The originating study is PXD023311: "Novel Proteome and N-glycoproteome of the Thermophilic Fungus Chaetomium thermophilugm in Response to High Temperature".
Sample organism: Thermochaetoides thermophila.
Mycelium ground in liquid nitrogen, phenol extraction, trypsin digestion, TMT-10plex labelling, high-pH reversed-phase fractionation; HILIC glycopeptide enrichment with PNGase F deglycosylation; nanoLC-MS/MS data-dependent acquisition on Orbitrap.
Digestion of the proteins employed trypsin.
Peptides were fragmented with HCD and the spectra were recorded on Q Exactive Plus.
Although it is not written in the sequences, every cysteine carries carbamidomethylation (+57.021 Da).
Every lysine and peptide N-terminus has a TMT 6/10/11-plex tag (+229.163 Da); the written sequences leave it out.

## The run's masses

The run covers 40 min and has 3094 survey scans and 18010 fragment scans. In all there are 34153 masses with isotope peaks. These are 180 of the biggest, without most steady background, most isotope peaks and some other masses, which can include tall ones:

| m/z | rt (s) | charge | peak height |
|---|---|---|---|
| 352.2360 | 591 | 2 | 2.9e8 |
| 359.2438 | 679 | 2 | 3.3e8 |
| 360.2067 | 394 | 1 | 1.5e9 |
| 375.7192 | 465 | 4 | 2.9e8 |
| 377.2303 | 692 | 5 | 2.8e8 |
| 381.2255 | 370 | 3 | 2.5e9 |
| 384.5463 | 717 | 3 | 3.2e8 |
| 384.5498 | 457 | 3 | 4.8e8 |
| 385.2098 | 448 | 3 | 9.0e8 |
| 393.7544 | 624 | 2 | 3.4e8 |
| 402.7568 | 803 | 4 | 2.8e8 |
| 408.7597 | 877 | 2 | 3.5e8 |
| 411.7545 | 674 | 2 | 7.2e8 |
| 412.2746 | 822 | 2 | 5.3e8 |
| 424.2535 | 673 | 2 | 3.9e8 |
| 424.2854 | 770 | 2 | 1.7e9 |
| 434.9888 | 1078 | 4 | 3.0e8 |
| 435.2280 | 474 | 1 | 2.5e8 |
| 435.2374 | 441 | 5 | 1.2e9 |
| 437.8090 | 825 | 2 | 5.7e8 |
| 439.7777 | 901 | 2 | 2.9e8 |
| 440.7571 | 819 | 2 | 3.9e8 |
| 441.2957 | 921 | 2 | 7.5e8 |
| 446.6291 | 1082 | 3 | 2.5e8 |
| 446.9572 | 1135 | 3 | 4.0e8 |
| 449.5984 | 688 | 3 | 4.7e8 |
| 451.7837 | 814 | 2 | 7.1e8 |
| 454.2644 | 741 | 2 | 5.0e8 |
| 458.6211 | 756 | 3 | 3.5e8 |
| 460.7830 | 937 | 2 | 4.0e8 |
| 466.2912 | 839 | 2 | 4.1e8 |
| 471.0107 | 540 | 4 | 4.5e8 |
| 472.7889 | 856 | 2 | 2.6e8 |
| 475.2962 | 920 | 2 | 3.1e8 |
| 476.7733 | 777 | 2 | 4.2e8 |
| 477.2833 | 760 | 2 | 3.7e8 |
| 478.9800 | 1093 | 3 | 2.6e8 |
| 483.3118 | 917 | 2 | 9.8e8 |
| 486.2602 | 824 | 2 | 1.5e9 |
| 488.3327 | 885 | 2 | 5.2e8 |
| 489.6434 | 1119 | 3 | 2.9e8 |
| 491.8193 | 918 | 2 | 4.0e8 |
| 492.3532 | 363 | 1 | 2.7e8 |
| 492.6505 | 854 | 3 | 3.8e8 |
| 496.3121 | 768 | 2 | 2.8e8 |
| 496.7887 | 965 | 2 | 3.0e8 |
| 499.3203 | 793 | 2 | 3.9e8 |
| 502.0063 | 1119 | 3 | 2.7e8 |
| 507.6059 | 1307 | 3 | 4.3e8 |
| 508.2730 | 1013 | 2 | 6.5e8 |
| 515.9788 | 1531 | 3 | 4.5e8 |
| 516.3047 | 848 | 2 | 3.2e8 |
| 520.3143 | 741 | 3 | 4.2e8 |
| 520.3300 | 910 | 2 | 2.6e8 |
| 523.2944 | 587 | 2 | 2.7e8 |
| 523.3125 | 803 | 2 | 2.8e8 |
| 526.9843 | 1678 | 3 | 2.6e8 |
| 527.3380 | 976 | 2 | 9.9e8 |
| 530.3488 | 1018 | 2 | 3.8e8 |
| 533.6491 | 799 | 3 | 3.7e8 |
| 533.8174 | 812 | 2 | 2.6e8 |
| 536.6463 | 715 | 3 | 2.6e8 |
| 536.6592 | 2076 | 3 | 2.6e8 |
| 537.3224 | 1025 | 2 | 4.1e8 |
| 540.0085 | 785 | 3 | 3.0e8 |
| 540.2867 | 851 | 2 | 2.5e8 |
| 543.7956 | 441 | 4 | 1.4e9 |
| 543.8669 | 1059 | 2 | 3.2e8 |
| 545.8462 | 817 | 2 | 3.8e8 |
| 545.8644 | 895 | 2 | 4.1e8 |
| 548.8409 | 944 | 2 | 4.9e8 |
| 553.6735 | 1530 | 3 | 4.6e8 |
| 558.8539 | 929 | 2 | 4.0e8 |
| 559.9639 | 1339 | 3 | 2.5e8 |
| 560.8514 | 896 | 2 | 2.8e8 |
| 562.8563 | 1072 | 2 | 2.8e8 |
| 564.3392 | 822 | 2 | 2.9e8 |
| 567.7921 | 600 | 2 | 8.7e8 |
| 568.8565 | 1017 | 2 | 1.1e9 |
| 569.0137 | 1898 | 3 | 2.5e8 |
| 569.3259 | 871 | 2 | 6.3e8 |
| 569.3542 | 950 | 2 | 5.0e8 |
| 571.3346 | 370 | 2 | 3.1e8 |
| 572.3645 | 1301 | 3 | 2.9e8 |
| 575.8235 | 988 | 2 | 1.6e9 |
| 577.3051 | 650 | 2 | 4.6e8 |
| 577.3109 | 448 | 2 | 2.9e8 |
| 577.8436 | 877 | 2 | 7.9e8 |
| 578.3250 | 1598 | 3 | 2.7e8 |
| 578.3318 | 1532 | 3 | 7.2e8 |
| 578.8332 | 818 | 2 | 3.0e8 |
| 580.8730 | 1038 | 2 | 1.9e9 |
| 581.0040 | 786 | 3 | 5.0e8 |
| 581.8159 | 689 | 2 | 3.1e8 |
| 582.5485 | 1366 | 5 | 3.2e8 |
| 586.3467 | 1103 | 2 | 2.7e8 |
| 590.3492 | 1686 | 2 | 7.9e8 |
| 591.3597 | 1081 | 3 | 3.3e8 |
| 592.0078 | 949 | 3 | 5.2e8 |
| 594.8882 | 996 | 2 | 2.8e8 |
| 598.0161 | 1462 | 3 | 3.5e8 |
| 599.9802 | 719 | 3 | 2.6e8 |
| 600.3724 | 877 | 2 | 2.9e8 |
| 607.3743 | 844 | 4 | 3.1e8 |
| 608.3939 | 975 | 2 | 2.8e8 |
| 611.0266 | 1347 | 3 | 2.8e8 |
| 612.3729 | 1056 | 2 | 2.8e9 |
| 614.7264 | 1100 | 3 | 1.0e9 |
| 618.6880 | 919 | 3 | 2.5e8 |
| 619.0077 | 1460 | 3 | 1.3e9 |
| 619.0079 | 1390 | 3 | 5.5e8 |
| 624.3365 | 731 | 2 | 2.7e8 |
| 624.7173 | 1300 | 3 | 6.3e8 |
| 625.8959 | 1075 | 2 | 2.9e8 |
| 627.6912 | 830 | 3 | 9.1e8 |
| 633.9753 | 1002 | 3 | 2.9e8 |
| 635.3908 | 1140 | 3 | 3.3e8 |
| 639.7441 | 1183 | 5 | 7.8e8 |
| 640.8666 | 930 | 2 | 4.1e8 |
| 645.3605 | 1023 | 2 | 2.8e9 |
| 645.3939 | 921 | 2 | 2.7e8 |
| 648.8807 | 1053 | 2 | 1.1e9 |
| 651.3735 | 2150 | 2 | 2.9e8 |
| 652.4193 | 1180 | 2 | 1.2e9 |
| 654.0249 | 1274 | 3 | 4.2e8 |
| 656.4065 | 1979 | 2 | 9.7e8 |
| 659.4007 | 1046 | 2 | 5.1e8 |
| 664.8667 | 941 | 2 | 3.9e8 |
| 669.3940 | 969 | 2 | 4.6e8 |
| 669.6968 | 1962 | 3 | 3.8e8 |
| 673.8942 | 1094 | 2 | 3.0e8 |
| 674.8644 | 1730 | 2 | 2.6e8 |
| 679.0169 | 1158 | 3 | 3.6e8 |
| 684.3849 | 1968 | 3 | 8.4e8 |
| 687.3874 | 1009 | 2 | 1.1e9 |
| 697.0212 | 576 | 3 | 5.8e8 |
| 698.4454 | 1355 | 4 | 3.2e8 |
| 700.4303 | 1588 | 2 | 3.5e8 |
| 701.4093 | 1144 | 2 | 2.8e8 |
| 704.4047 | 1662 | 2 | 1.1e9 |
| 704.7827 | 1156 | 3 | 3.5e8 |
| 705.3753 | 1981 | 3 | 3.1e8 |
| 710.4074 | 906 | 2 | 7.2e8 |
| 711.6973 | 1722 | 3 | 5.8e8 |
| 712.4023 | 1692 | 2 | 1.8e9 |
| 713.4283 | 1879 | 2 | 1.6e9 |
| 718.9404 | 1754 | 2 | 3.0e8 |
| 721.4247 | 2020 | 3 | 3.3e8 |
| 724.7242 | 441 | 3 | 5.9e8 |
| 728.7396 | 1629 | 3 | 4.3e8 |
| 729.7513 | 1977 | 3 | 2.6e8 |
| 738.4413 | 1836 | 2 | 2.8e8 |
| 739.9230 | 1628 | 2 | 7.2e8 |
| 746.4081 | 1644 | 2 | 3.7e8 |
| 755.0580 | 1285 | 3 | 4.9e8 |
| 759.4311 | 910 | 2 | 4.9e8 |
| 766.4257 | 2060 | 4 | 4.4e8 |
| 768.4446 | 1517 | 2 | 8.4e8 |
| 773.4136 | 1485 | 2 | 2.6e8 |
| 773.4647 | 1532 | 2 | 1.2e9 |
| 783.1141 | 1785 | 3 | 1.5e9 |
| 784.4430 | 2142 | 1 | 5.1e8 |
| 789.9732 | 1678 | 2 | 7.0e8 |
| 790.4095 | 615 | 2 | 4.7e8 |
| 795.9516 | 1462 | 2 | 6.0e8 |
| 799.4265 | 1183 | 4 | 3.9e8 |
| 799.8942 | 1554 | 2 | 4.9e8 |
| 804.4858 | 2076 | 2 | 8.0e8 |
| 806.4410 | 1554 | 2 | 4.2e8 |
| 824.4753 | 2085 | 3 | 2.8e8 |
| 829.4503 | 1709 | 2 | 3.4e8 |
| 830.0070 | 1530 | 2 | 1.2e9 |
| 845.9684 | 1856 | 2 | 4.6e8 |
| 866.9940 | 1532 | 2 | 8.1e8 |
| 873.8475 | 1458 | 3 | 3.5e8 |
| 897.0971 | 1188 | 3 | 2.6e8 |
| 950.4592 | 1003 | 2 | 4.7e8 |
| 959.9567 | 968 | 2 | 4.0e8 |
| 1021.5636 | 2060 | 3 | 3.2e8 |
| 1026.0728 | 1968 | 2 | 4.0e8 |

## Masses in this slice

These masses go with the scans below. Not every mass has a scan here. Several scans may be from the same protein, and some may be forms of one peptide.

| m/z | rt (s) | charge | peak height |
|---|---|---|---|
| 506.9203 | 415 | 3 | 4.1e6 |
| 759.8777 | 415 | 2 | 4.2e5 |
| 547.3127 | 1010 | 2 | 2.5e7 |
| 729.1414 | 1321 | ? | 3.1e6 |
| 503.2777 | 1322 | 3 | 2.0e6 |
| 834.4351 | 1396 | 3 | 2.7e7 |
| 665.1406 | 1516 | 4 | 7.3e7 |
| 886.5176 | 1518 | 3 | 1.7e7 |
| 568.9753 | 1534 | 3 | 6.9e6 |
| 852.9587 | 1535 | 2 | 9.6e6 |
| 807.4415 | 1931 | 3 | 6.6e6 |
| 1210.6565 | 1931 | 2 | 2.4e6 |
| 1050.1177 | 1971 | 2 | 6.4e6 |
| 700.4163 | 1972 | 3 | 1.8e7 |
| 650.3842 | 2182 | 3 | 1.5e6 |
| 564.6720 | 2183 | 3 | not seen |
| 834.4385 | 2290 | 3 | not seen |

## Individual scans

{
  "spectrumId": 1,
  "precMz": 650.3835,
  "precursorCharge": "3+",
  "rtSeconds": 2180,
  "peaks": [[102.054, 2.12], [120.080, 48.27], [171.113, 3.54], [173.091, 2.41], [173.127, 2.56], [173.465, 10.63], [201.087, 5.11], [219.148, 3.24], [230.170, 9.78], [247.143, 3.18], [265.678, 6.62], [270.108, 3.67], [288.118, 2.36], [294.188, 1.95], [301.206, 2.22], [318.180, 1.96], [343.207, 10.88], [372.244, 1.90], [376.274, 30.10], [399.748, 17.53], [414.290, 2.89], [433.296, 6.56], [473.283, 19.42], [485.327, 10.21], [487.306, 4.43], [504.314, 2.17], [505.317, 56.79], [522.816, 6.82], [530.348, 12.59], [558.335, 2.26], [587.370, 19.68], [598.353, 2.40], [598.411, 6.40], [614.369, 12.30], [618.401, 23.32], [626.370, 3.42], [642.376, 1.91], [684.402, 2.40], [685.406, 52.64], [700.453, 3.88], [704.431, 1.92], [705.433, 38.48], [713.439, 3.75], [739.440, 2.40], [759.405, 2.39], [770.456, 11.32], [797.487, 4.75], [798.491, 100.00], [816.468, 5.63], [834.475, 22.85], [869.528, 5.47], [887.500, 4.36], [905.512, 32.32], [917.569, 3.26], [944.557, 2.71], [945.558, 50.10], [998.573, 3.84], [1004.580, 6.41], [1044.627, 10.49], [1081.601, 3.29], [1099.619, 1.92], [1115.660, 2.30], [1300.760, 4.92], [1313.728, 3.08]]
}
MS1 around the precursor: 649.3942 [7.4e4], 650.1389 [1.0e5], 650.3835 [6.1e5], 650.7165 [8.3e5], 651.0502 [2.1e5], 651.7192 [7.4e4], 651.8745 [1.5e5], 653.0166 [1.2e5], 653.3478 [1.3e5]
Best candidate: AIAEALFVAESLEK (0.99)
From: Filamentation protein (CTHT_0025140, G0S5Q9, Chaetomium thermophilum)
What each peak is: 376.274 is y1; 505.317 is y2; 618.401 is y3; 705.433 is y4; 834.475 is y5; 905.512 is y6; 1004.580 is y7; 301.206 is b1; 414.290 is b2; 485.327 is b3; 614.369 is b4; 685.406 is b5; 798.491 is b6; 945.558 is b7; 1044.627 is b8; 1115.660 is b9; 487.306 is y2-H2O; 816.468 is y5-H2O; 887.500 is y6-H2O; 1313.728 is b11-H2O; 917.569 is a7; 171.113 is int. VA; 173.091 is int. AE-CO; 201.087 is int. AE; 219.148 is int. FV-CO; 247.143 is int. FV; 270.108 is int. AES-H2O; 288.118 is int. AES; 318.180 is int. FVA; 102.054 is immonium E; 120.080 is immonium F; 230.170 is cleaved tag

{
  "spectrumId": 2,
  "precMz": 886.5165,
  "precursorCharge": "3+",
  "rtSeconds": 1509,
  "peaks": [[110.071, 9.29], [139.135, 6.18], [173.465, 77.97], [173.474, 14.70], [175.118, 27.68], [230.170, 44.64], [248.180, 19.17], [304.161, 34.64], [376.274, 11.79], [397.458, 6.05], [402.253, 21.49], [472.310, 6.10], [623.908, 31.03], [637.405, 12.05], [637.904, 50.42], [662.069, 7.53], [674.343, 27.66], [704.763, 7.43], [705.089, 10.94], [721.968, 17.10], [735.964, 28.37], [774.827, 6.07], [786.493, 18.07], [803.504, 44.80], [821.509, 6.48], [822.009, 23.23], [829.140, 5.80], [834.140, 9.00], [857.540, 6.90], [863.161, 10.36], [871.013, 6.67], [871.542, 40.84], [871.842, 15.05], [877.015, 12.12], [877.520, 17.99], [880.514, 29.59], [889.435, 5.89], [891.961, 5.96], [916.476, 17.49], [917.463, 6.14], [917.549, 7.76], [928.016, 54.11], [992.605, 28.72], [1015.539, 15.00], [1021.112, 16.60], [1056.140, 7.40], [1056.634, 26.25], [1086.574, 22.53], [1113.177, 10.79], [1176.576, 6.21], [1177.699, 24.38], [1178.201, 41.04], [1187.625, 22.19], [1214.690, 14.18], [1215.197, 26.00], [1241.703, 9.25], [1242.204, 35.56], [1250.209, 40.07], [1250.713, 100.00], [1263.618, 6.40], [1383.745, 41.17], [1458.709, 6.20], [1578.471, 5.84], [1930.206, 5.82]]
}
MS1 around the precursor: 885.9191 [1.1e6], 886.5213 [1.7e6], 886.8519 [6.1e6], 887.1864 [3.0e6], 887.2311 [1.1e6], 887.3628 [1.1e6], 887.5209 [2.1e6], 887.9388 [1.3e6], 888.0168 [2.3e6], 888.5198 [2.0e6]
Best candidate: TKDNKPVTAVIEGALEER (0.99)
From: Survival factor 1 (CTHT_0031420, G0S4L4, Chaetomium thermophilum)
What each peak is: 175.118 is y1; 304.161 is y2; 674.343 is y6; 916.476 is y8; 1015.539 is y9; 1086.574 is y10; 1187.625 is y11; 1383.745 is y13; 871.013 is y14++; 928.016 is y15++; 803.504 is b3; 402.253 is b3++; 917.549 is b4; 637.904 is b5++; 735.964 is b7++; 786.493 is b8++; 822.009 is b9++; 871.542 is b10++; 992.605 is b12++; 1021.112 is b13++; 1056.634 is b14++; 1113.177 is b15++; 1177.699 is b16++; 1242.204 is b17++; 880.514 is p-H2O+++; 472.310 is int. NK; 230.170 is cleaved tag; 1178.201 is b16++ isotope

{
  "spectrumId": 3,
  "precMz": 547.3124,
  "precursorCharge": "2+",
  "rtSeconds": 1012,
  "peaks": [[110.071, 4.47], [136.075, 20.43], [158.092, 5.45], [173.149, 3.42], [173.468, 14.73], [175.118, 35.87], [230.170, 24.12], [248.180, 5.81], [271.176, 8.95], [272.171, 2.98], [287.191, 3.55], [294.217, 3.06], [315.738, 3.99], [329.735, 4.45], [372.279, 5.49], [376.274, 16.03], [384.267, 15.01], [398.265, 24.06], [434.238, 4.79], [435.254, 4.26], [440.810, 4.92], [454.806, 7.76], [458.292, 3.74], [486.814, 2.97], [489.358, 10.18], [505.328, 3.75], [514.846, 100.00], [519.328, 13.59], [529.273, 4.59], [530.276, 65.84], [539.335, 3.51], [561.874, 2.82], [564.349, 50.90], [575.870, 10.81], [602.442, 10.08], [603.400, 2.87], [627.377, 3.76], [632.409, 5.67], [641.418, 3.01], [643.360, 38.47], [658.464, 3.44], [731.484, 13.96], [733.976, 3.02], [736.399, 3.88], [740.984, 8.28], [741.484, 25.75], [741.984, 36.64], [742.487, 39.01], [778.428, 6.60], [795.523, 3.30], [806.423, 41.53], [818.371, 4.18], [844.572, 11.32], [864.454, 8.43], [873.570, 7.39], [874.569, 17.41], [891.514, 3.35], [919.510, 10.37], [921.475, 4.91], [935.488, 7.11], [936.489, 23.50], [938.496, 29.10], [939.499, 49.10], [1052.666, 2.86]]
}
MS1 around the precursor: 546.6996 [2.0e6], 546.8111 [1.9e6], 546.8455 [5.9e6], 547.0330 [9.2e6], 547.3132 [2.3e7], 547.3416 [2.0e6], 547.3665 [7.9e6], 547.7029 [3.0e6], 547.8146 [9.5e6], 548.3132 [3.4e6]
Best candidate: GAGDIYLR (0.99)
From: 3'(2'),5'-bisphosphate nucleotidase (CTHT_0043470, G0S8U6, Chaetomium thermophilum)
What each peak is: 175.118 is y1; 564.349 is y4; 736.399 is y6; 287.191 is b1; 530.276 is b4; 643.360 is b5; 806.423 is b6; 919.510 is b7; 158.092 is y1-NH3; 271.176 is y2-NH3; 434.238 is y3-NH3; 778.428 is a6; 891.514 is a7; 136.075 is immonium Y; 230.170 is cleaved tag

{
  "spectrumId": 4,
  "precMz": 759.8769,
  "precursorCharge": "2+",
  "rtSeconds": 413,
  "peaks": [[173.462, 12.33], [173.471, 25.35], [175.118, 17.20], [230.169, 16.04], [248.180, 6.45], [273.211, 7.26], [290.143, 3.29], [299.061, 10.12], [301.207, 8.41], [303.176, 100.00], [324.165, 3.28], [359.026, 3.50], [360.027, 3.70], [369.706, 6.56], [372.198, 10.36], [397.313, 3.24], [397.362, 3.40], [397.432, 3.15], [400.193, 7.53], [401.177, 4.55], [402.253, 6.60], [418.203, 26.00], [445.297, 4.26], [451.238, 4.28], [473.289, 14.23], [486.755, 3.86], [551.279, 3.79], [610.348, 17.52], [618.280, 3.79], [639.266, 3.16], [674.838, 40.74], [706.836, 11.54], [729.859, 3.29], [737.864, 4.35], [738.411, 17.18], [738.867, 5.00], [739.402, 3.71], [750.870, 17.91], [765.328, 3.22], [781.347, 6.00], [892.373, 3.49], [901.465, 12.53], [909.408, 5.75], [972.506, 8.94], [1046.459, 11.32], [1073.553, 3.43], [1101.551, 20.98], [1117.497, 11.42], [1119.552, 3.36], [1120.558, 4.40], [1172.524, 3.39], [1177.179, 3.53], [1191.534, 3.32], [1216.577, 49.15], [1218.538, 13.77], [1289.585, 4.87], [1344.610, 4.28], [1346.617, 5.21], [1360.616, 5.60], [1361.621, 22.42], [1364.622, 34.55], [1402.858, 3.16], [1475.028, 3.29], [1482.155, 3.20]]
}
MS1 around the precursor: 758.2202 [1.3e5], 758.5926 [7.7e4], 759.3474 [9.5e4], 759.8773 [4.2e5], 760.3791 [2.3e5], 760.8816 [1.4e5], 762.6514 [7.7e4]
Best candidate: ATAHQYAEN(deam)GAR (0.99)
From: Uncharacterized protein (CTHT_0001660, G0RZ45, Chaetomium thermophilum)
What each peak is: 175.118 is y1; 303.176 is y3; 418.203 is y4; 618.280 is y6; 781.347 is y7; 909.408 is y8; 1046.459 is y9; 1117.497 is y10; 1218.538 is y11; 301.207 is b1; 402.253 is b2; 473.289 is b3; 610.348 is b4; 738.411 is b5; 901.465 is b6; 451.238 is b6++; 972.506 is b7; 486.755 is b7++; 1101.551 is b8; 551.279 is b8++; 1216.577 is b9; 400.193 is y4-H2O; 401.177 is y4-NH3; 892.373 is y8-NH3; 273.211 is a1; 445.297 is a3; 1073.553 is a8; 750.870 is p-H2O++; 230.169 is cleaved tag

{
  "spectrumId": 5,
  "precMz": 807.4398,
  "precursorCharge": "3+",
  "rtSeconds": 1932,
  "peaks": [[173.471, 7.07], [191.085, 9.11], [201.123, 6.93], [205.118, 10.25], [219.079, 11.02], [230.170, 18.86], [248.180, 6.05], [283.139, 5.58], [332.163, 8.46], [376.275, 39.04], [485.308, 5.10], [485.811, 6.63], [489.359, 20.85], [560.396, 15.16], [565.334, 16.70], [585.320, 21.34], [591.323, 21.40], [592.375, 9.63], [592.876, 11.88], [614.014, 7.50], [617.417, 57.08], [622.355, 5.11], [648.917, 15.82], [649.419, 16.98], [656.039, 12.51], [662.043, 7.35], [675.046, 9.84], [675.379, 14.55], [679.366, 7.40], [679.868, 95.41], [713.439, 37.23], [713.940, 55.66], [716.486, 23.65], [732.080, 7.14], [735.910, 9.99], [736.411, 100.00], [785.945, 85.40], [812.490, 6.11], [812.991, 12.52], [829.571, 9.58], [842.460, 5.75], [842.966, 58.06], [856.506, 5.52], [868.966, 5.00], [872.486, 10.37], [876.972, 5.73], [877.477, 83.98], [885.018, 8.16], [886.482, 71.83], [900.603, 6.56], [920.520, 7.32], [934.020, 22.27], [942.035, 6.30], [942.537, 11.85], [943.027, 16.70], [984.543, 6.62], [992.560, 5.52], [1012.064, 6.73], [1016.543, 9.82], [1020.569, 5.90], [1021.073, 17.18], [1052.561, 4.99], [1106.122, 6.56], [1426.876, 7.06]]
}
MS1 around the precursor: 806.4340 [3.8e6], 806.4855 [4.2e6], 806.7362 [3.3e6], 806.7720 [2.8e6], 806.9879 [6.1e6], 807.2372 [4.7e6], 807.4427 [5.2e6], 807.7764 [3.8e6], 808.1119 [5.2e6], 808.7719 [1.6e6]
Best candidate: ALKENDNDIVNSIM(ox)ALSV (0.99)
From: Nascent polypeptide-associated complex subunit alpha (CTHT_0014480, G0S1Q9, Chaetomium thermophilum)
What each peak is: 205.118 is y2; 565.334 is b6++; 622.355 is b7++; 679.868 is b8++; 736.411 is b9++; 785.945 is b10++; 842.966 is b11++; 886.482 is b12++; 943.027 is b13++; 1016.543 is b14++; 877.477 is b12-H2O++; 934.020 is b13-H2O++; 191.085 is int. M(ox)A-CO; 201.123 is int. SI; 219.079 is int. M(ox)A; 332.163 is int. IM(ox)A; 230.170 is cleaved tag

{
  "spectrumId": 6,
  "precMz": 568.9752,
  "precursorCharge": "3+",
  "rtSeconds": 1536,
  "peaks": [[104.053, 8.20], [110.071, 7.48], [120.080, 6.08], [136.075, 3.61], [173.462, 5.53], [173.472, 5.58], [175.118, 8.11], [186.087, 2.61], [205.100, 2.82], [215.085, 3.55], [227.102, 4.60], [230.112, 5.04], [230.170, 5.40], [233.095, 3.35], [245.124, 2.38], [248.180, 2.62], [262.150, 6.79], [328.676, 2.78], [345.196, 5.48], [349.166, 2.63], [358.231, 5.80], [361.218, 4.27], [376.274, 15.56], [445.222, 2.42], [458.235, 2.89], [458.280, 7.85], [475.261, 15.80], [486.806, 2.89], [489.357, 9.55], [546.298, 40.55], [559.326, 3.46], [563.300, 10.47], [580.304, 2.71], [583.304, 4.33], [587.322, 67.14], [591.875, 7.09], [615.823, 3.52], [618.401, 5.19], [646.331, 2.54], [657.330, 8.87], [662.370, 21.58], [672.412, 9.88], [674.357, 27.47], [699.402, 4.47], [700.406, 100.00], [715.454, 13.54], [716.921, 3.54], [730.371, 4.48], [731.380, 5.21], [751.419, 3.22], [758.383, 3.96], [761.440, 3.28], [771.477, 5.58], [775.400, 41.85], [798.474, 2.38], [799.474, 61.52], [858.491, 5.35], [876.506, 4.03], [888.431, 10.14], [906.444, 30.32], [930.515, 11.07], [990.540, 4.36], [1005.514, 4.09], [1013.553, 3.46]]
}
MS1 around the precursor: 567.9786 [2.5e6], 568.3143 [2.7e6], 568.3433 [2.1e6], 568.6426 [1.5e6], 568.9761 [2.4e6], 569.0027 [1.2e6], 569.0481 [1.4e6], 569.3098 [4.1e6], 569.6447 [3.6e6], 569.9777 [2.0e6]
Best candidate: DIELVMTQANVSR (0.99)
From: Nascent polypeptide-associated complex subunit alpha (CTHT_0014480, G0S1Q9, Chaetomium thermophilum)
What each peak is: 175.118 is y1; 262.150 is y2; 361.218 is y3; 475.261 is y4; 546.298 is y5; 674.357 is y6; 775.400 is y7; 906.444 is y8; 1005.514 is y9; 345.196 is b1; 458.280 is b2; 587.322 is b3; 700.406 is b4; 799.474 is b5; 930.515 is b6; 245.124 is y2-NH3; 458.235 is y4-NH3; 657.330 is y6-NH3; 328.676 is y6-H2O++; 758.383 is y7-NH3; 888.431 is y8-H2O; 1013.553 is b7-H2O; 559.326 is a3; 672.412 is a4; 771.477 is a5; 563.300 is p-NH3+++; 186.087 is int. AN; 205.100 is int. MT-CO; 215.085 is int. MT-H2O; 230.112 is int. TQ; 233.095 is int. MT; 104.053 is immonium M; 230.170 is cleaved tag

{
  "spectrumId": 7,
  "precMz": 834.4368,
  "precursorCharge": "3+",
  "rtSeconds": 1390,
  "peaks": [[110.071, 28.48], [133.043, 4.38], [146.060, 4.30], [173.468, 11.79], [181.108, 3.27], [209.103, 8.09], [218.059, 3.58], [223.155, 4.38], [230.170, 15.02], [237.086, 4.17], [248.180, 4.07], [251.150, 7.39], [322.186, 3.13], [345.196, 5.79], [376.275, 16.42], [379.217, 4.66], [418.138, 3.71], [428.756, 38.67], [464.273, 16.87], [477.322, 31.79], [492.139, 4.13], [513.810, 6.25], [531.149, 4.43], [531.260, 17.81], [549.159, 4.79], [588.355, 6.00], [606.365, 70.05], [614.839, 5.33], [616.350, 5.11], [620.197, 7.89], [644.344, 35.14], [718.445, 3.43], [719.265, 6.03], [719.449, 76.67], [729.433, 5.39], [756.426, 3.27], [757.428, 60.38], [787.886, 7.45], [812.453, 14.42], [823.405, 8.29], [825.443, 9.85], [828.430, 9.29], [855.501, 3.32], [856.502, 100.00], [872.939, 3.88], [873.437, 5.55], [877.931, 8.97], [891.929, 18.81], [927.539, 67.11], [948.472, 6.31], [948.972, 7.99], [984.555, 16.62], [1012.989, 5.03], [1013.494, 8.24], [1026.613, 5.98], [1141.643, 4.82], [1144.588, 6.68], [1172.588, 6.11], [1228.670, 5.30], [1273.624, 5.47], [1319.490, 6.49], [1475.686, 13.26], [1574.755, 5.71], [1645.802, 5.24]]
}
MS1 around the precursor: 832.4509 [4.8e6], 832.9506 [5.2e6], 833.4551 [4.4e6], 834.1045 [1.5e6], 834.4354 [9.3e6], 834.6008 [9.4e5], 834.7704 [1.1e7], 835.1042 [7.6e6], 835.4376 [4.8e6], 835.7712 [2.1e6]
Best candidate: DGEIIVAGCESDVAHLETK (0.99)
From: Survival factor 1 (CTHT_0031420, G0S4L4, Chaetomium thermophilum)
What each peak is: 376.275 is y1; 477.322 is y2; 606.365 is y3; 719.449 is y4; 428.756 is y5++; 464.273 is y6++; 1026.613 is y7; 513.810 is y7++; 1141.643 is y8; 1228.670 is y9; 614.839 is y9++; 787.886 is y12++; 823.405 is y13++; 872.939 is y14++; 345.196 is b1; 531.260 is b3; 644.344 is b4; 757.428 is b5; 856.502 is b6; 927.539 is b7; 984.555 is b8; 1144.588 is b9; 1273.624 is b10; 1475.686 is b12; 1574.755 is b13; 1645.802 is b14; 891.929 is b15++; 948.472 is b16++; 1012.989 is b17++; 588.355 is y3-H2O; 616.350 is a4; 729.433 is a5; 828.430 is p-H2O+++; 181.108 is int. AH-CO; 209.103 is int. AH; 218.059 is int. GC; 223.155 is int. HL-CO; 251.150 is int. HL; 322.186 is int. AHL; 418.138 is int. AGCE; 492.139 is int. CESD; 110.071 is immonium H; 133.043 is immonium C(cam); 230.170 is cleaved tag; 873.437 is y14++ isotope; 948.972 is b16++ isotope; 1013.494 is b17++ isotope

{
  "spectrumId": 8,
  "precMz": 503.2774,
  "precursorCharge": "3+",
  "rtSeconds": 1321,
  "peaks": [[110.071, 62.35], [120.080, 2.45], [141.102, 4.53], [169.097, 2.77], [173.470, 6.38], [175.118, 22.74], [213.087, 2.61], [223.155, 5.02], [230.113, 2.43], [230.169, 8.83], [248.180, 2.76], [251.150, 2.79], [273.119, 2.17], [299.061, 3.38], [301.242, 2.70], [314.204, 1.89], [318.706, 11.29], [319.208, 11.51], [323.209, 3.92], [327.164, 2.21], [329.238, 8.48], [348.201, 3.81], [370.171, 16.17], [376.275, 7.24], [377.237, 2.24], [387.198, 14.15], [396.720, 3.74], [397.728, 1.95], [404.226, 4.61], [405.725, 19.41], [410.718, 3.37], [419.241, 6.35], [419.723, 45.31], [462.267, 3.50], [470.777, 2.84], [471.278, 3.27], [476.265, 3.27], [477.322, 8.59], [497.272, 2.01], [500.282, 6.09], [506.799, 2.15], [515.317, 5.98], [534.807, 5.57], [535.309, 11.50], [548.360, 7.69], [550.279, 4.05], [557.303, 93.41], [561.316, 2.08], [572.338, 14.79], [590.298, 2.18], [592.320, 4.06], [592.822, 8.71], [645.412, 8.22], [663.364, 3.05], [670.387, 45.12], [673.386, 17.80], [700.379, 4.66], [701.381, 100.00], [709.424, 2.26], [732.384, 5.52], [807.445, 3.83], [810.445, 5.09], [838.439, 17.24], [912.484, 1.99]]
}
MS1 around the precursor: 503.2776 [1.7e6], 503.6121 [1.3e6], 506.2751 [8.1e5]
Best candidate: VWGEHIGLPDR (0.99)
From: Cytokinesis protein sepa-like protein (CTHT_0028150, G0S7H4, Chaetomium thermophilum)
What each peak is: 175.118 is y1; 387.198 is y3; 500.282 is y4; 557.303 is y5; 670.387 is y6; 807.445 is y7; 404.226 is y7++; 590.298 is y10++; 329.238 is b1; 515.317 is b2; 572.338 is b3; 701.381 is b4; 838.439 is b5; 419.723 is b5++; 476.265 is b6++; 561.316 is b8++; 273.119 is y2-NH3; 370.171 is y3-NH3; 410.718 is b5-H2O++; 301.242 is a1; 673.386 is a4; 810.445 is a5; 497.272 is p-H2O+++; 213.087 is int. PD; 223.155 is int. HI-CO; 251.150 is int. HI; 110.071 is immonium H; 230.169 is cleaved tag

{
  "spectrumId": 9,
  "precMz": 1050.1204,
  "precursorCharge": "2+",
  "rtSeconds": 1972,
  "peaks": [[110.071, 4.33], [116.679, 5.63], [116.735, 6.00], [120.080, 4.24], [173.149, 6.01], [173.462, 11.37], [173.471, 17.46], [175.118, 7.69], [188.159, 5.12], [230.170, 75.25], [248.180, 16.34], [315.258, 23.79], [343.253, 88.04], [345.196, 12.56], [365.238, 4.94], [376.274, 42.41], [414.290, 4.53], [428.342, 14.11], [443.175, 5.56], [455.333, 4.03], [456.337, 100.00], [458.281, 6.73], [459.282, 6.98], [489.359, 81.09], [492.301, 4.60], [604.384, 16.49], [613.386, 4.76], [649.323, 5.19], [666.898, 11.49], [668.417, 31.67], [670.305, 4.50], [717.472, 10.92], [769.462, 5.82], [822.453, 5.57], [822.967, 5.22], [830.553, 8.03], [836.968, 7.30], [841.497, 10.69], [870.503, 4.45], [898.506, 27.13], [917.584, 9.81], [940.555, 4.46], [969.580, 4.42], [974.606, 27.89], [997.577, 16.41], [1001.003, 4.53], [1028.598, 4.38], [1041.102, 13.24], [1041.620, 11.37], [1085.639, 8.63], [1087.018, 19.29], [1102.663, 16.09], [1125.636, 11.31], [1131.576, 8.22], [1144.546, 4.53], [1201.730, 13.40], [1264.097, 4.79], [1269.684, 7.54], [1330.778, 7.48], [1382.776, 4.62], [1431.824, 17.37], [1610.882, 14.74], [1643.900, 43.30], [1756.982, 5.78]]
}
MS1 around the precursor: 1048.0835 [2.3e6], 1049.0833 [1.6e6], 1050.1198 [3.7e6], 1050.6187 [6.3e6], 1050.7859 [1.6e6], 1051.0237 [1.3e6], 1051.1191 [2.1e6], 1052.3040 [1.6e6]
Best candidate: LLPDTEVQGSLLDLK (0.99)
From: SANT SWI3, ADA2, N-coR and TFIIIB'' DNA-binding domain-containing protein (CTHT_0012090, G0S124, Chaetomium thermophilum)
What each peak is: 376.274 is y1; 489.359 is y2; 604.384 is y3; 717.472 is y4; 830.553 is y5; 917.584 is y6; 974.606 is y7; 1102.663 is y8; 1201.730 is y9; 1330.778 is y10; 1431.824 is y11; 1643.900 is y13; 822.453 is y13++; 1756.982 is y14; 343.253 is b1; 456.337 is b2; 668.417 is b4; 769.462 is b5; 898.506 is b6; 997.577 is b7; 1125.636 is b8; 1269.684 is b10; 1382.776 is b11; 1610.882 is b13; 1085.639 is y8-NH3; 315.258 is a1; 428.342 is a2; 969.580 is a7; 443.175 is int. PDTE; 670.305 is int. PDTEVQ; 230.170 is cleaved tag

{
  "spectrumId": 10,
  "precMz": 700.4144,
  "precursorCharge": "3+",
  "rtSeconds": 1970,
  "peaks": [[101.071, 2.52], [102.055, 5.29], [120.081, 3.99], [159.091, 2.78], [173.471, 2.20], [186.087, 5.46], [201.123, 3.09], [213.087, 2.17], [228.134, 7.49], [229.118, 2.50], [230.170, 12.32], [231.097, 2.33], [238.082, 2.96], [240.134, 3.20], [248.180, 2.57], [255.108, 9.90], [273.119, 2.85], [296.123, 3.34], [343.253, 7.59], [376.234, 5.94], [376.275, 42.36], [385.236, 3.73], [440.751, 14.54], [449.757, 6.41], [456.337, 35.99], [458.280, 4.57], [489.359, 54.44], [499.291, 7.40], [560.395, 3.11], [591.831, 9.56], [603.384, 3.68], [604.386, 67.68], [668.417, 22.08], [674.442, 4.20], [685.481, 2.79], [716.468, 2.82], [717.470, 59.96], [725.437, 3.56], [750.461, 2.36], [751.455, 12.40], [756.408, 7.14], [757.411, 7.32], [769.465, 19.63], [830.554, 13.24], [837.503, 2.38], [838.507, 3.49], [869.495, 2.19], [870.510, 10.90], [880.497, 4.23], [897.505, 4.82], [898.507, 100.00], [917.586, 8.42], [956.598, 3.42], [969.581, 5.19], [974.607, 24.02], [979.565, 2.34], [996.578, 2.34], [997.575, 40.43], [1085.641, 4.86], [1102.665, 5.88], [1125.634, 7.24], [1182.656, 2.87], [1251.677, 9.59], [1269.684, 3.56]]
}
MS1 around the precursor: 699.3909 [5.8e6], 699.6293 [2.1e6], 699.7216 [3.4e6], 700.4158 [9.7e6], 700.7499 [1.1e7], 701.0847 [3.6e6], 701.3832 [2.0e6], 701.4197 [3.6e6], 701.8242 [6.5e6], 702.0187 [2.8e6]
Same neutral mass as scan 9, in a different charge state and at about the same time. Shared peaks include that scan's y1, y2, y3, y4, y5, y6, y7 and y8.
Best candidate: LLPDTEVQGSLLDLK (0.99)
From: SANT SWI3, ADA2, N-coR and TFIIIB'' DNA-binding domain-containing protein (CTHT_0012090, G0S124, Chaetomium thermophilum)
What each peak is: 376.275 is y1; 489.359 is y2; 604.386 is y3; 717.470 is y4; 830.554 is y5; 917.586 is y6; 974.607 is y7; 1102.665 is y8; 343.253 is b1; 456.337 is b2; 668.417 is b4; 769.465 is b5; 898.507 is b6; 997.575 is b7; 1125.634 is b8; 1182.656 is b9; 1269.684 is b10; 956.598 is y7-H2O; 1085.641 is y8-NH3; 751.455 is b5-H2O; 880.497 is b6-H2O; 979.565 is b7-H2O; 1251.677 is b10-H2O; 870.510 is a6; 969.581 is a7; 186.087 is int. QG; 201.123 is int. SL; 213.087 is int. PD; 228.134 is int. VQ; 229.118 is int. EV; 231.097 is int. TE; 255.108 is int. QGS-H2O; 273.119 is int. QGS; 101.071 is immonium Q; 102.055 is immonium E; 230.170 is cleaved tag
Probable co-eluting peptide: DIPSNIQNFYNALK, 3+, precursor 699.06. Ions: 458.280 is b2; 560.395 is y3; 674.442 is y4; 756.408 is b5; 837.503 is y5; 869.495 is b6

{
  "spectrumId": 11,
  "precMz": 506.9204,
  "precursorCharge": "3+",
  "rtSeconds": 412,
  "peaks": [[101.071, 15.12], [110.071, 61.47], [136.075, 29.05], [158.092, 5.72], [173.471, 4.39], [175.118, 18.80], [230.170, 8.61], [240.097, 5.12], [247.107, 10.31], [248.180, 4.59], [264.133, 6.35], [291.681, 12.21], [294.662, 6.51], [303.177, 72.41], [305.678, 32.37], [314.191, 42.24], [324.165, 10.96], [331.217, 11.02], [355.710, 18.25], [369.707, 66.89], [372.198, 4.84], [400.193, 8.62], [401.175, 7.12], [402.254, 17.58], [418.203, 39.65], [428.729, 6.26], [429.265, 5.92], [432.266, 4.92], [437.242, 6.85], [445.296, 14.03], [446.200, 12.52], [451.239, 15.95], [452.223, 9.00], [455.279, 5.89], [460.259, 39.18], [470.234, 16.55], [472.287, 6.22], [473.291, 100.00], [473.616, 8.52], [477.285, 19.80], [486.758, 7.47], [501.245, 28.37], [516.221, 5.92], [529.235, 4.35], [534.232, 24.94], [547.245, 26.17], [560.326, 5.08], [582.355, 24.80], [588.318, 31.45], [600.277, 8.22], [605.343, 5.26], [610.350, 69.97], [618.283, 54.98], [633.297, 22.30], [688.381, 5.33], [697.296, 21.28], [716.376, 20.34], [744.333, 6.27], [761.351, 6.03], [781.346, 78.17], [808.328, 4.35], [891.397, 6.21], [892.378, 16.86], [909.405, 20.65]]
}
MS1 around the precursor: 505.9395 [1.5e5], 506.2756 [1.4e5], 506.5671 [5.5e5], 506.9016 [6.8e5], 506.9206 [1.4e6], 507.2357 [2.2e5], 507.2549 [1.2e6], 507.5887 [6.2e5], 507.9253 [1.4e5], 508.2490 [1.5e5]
The same neutral mass as scan 4, at another charge and at about the same time. Shared peaks include that scan's b6++, b7++, y1, y3, y4, y6, y7 and y8.
Best candidate: ATAHQYAEN(deam)GAR (0.99)
From: Uncharacterized protein (CTHT_0001660, G0RZ45, Chaetomium thermophilum)
What each peak is: 175.118 is y1; 303.177 is y3; 418.203 is y4; 547.245 is y5; 618.283 is y6; 781.346 is y7; 909.405 is y8; 402.254 is b2; 473.291 is b3; 610.350 is b4; 305.678 is b4++; 369.707 is b5++; 451.239 is b6++; 486.758 is b7++; 158.092 is y1-NH3; 400.193 is y4-H2O; 401.175 is y4-NH3; 529.235 is y5-H2O; 600.277 is y6-H2O; 891.397 is y8-H2O; 892.378 is y8-NH3; 446.200 is y8-H2O++; 455.279 is b3-H2O; 445.296 is a3; 582.355 is a4; 501.245 is p-NH3+++; 101.071 is immonium Q; 110.071 is immonium H; 136.075 is immonium Y; 230.170 is cleaved tag

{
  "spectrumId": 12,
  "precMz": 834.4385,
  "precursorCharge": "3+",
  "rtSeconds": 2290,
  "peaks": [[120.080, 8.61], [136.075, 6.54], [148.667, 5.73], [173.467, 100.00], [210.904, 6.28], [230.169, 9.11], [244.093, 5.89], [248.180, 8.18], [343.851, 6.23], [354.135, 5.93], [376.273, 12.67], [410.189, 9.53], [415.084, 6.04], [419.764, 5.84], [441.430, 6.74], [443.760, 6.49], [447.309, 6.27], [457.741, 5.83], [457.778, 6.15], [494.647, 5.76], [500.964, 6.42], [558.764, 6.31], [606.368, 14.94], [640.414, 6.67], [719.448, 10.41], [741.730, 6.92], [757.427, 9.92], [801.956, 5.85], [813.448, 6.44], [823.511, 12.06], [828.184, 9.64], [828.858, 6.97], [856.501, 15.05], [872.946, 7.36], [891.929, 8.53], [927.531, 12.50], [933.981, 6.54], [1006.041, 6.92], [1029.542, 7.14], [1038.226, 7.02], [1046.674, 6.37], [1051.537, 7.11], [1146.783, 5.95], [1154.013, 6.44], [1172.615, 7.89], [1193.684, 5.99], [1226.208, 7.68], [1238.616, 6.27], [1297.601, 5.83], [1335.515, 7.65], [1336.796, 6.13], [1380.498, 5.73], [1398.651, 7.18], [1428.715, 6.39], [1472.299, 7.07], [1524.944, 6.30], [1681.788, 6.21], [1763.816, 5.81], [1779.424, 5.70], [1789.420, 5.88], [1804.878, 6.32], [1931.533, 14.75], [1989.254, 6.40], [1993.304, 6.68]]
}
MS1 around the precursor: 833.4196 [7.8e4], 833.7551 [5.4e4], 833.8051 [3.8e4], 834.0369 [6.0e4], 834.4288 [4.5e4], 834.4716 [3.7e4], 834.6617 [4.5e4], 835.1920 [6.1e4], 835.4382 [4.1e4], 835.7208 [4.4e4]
The same precursor as scan 7, but 15 min later. Shared peaks include that scan's b5, b6, b7, b15++, y1, y3, y4 and y14++.
Best candidate: DGEIIVAGCESDVAHLETK (0.90)
From: Survival factor 1 (CTHT_0031420, G0S4L4, Chaetomium thermophilum)
What each peak is: 376.273 is y1; 606.368 is y3; 719.448 is y4; 872.946 is y14++; 757.427 is b5; 856.501 is b6; 927.531 is b7; 891.929 is b15++; 230.169 is cleaved tag

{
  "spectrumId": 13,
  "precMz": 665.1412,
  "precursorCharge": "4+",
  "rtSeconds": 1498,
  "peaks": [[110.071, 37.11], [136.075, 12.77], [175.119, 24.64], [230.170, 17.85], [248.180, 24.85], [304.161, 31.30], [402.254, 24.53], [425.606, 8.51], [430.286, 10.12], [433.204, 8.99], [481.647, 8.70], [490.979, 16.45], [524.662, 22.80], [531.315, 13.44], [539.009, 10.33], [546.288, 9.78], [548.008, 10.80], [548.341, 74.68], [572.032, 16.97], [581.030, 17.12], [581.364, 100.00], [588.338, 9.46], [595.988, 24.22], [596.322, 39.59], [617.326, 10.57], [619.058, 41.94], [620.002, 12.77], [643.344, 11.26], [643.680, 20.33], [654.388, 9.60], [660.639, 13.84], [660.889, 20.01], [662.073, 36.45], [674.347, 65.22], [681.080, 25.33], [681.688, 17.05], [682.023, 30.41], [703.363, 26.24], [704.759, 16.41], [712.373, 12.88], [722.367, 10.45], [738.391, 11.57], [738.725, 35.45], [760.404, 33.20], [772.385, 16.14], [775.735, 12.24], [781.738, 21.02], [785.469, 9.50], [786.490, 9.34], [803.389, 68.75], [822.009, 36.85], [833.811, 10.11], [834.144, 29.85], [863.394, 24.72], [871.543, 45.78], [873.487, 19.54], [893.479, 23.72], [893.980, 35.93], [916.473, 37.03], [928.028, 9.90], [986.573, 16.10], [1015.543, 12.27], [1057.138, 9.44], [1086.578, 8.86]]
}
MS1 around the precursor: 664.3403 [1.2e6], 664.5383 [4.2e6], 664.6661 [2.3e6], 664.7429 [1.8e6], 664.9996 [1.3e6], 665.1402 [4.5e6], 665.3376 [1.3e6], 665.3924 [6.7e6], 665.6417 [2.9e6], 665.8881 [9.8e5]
The same neutral mass as scan 2, in a different charge state and at about the same time. Shared peaks include that scan's b10++, y1, y2, y6, y8, y9, y10 and y15++.
Best candidate: TKDNKPVTAVIEGALEER (0.99)
From: Survival factor 1 (CTHT_0031420, G0S4L4, Chaetomium thermophilum)
What each peak is: 175.119 is y1; 304.161 is y2; 433.204 is y3; 546.288 is y4; 617.326 is y5; 674.347 is y6; 803.389 is y7; 916.473 is y8; 1015.543 is y9; 1086.578 is y10; 928.028 is y15++; 402.254 is b3++; 425.606 is b5+++; 490.979 is b7+++; 786.490 is b8++; 524.662 is b8+++; 822.009 is b9++; 548.341 is b9+++; 871.543 is b10++; 581.364 is b10+++; 619.058 is b11+++; 662.073 is b12+++; 681.080 is b13+++; 704.759 is b14+++; 785.469 is b16+++; 660.639 is p-H2O++++; 660.889 is p-NH3++++; 230.170 is cleaved tag

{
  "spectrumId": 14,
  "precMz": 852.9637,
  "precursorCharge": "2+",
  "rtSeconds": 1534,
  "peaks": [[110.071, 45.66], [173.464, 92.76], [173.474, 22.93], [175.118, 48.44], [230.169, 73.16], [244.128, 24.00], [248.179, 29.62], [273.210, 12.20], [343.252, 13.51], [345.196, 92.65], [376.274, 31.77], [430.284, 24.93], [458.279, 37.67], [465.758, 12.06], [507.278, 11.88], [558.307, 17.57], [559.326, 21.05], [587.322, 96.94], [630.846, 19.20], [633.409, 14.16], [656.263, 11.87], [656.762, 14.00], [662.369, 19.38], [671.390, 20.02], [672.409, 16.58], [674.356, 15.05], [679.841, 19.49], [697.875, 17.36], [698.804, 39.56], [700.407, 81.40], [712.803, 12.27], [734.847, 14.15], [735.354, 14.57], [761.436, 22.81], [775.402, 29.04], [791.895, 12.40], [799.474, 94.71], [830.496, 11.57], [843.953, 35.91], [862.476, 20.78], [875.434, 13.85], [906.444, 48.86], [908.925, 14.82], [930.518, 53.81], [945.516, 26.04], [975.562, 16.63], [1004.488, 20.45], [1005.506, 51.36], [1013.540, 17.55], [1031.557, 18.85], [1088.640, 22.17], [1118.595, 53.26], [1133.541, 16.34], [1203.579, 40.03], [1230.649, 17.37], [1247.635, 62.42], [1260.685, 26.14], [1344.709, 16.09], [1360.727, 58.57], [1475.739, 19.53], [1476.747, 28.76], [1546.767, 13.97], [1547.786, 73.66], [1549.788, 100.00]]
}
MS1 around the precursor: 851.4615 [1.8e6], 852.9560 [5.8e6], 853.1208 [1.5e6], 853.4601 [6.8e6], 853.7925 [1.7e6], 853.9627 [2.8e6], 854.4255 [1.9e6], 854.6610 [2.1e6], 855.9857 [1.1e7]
The same neutral mass as scan 6, at another charge and at about the same time. Recurring here: scan 6's b4, b5, b6, y1, y6, y7, y8 and y9.
Best candidate: DIELVMTQANVSR (0.99)
From: Nascent polypeptide-associated complex subunit alpha (CTHT_0014480, G0S1Q9, Chaetomium thermophilum)
What each peak is: 175.118 is y1; 674.356 is y6; 775.402 is y7; 906.444 is y8; 1005.506 is y9; 1118.595 is y10; 1247.635 is y11; 1360.727 is y12; 345.196 is b1; 458.279 is b2; 587.322 is b3; 700.407 is b4; 799.474 is b5; 930.518 is b6; 1031.557 is b7; 1230.649 is b9; 1344.709 is b10; 430.284 is a2; 559.326 is a3; 672.409 is a4; 843.953 is p-H2O++; 230.169 is cleaved tag

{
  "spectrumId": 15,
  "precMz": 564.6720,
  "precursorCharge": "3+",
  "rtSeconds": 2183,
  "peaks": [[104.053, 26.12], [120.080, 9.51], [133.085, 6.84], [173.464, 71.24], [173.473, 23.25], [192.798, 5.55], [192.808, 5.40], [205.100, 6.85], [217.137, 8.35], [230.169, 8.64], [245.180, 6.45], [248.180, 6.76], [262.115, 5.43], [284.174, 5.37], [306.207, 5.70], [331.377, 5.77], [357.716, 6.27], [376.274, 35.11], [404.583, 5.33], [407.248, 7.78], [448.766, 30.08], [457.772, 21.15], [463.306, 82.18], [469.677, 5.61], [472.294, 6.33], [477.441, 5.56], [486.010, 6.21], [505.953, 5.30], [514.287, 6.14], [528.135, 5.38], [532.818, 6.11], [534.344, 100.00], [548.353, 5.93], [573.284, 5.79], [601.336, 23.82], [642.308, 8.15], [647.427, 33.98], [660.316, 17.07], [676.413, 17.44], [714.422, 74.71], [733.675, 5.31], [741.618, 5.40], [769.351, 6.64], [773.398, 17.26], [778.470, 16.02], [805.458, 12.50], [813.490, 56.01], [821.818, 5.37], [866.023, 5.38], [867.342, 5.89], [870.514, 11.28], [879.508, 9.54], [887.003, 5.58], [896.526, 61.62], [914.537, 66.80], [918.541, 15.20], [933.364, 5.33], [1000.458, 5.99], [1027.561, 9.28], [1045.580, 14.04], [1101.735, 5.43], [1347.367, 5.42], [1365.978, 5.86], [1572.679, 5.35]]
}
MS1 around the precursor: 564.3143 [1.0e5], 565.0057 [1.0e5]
Best candidate: LEELVTMLASK (0.99)
From: Mediator of RNA polymerase II transcription subunit 14 (CTHT_0057660, G0SCL5, Chaetomium thermophilum)
What each peak is: 376.274 is y1; 463.306 is y2; 534.344 is y3; 647.427 is y4; 778.470 is y5; 879.508 is y6; 472.294 is b2; 601.336 is b3; 714.422 is b4; 813.490 is b5; 914.537 is b6; 1045.580 is b7; 896.526 is b6-H2O; 1027.561 is b7-H2O; 104.053 is immonium M; 230.169 is cleaved tag

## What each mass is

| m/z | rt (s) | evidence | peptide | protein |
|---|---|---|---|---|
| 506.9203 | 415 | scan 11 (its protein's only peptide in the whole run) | ATAHQYAEN(deam)GAR | Uncharacterized protein (G0RZ45) (rests on one peptide) |
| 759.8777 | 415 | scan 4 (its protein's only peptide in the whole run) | ATAHQYAEN(deam)GAR | Uncharacterized protein (G0RZ45) (rests on one peptide) |
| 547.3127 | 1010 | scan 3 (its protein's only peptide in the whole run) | GAGDIYLR | 3'(2'),5'-bisphosphate nucleotidase (G0S8U6) (rests on one peptide) |
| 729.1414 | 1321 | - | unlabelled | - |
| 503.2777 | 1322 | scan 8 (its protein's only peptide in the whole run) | VWGEHIGLPDR | Cytokinesis protein sepa-like protein (G0S7H4) (rests on one peptide) |
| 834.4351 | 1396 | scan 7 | DGEIIVAGCESDVAHLETK | Survival factor 1 (G0S4L4) |
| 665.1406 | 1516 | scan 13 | TKDNKPVTAVIEGALEER | Survival factor 1 (G0S4L4) |
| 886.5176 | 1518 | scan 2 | TKDNKPVTAVIEGALEER | Survival factor 1 (G0S4L4) |
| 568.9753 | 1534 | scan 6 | DIELVMTQANVSR | Nascent polypeptide-associated complex subunit alpha (G0S1Q9) |
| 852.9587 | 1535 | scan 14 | DIELVMTQANVSR | Nascent polypeptide-associated complex subunit alpha (G0S1Q9) |
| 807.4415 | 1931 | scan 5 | ALKENDNDIVNSIM(ox)ALSV | Nascent polypeptide-associated complex subunit alpha (G0S1Q9) |
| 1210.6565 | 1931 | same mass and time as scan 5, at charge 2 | ALKENDNDIVNSIM(ox)ALSV | Nascent polypeptide-associated complex subunit alpha (G0S1Q9) |
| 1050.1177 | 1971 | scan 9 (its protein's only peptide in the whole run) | LLPDTEVQGSLLDLK | SANT SWI3, ADA2, N-coR and TFIIIB'' DNA-binding domain-containing protein (G0S124) (rests on one peptide) |
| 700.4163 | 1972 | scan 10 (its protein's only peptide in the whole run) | LLPDTEVQGSLLDLK | SANT SWI3, ADA2, N-coR and TFIIIB'' DNA-binding domain-containing protein (G0S124) (rests on one peptide) |
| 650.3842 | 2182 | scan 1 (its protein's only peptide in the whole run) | AIAEALFVAESLEK | Filamentation protein (G0S5Q9) (rests on one peptide) |
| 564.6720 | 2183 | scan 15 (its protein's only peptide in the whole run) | LEELVTMLASK | Mediator of RNA polymerase II transcription subunit 14 (G0SCL5) (rests on one peptide) |
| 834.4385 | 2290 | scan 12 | DGEIIVAGCESDVAHLETK | Survival factor 1 (G0S4L4) |

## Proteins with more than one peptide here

- Scans 2, 7, 12 and 13: 2 peptides of Survival factor 1 (CTHT_0031420, G0S4L4, Chaetomium thermophilum). These scans cover residues 261-279 and 300-317 of its 381 residues.
- Scans 5, 6 and 14: 2 peptides of Nascent polypeptide-associated complex subunit alpha (CTHT_0014480, G0S1Q9, Chaetomium thermophilum). These scans cover residues 167-179 and 185-202 of its 202 residues.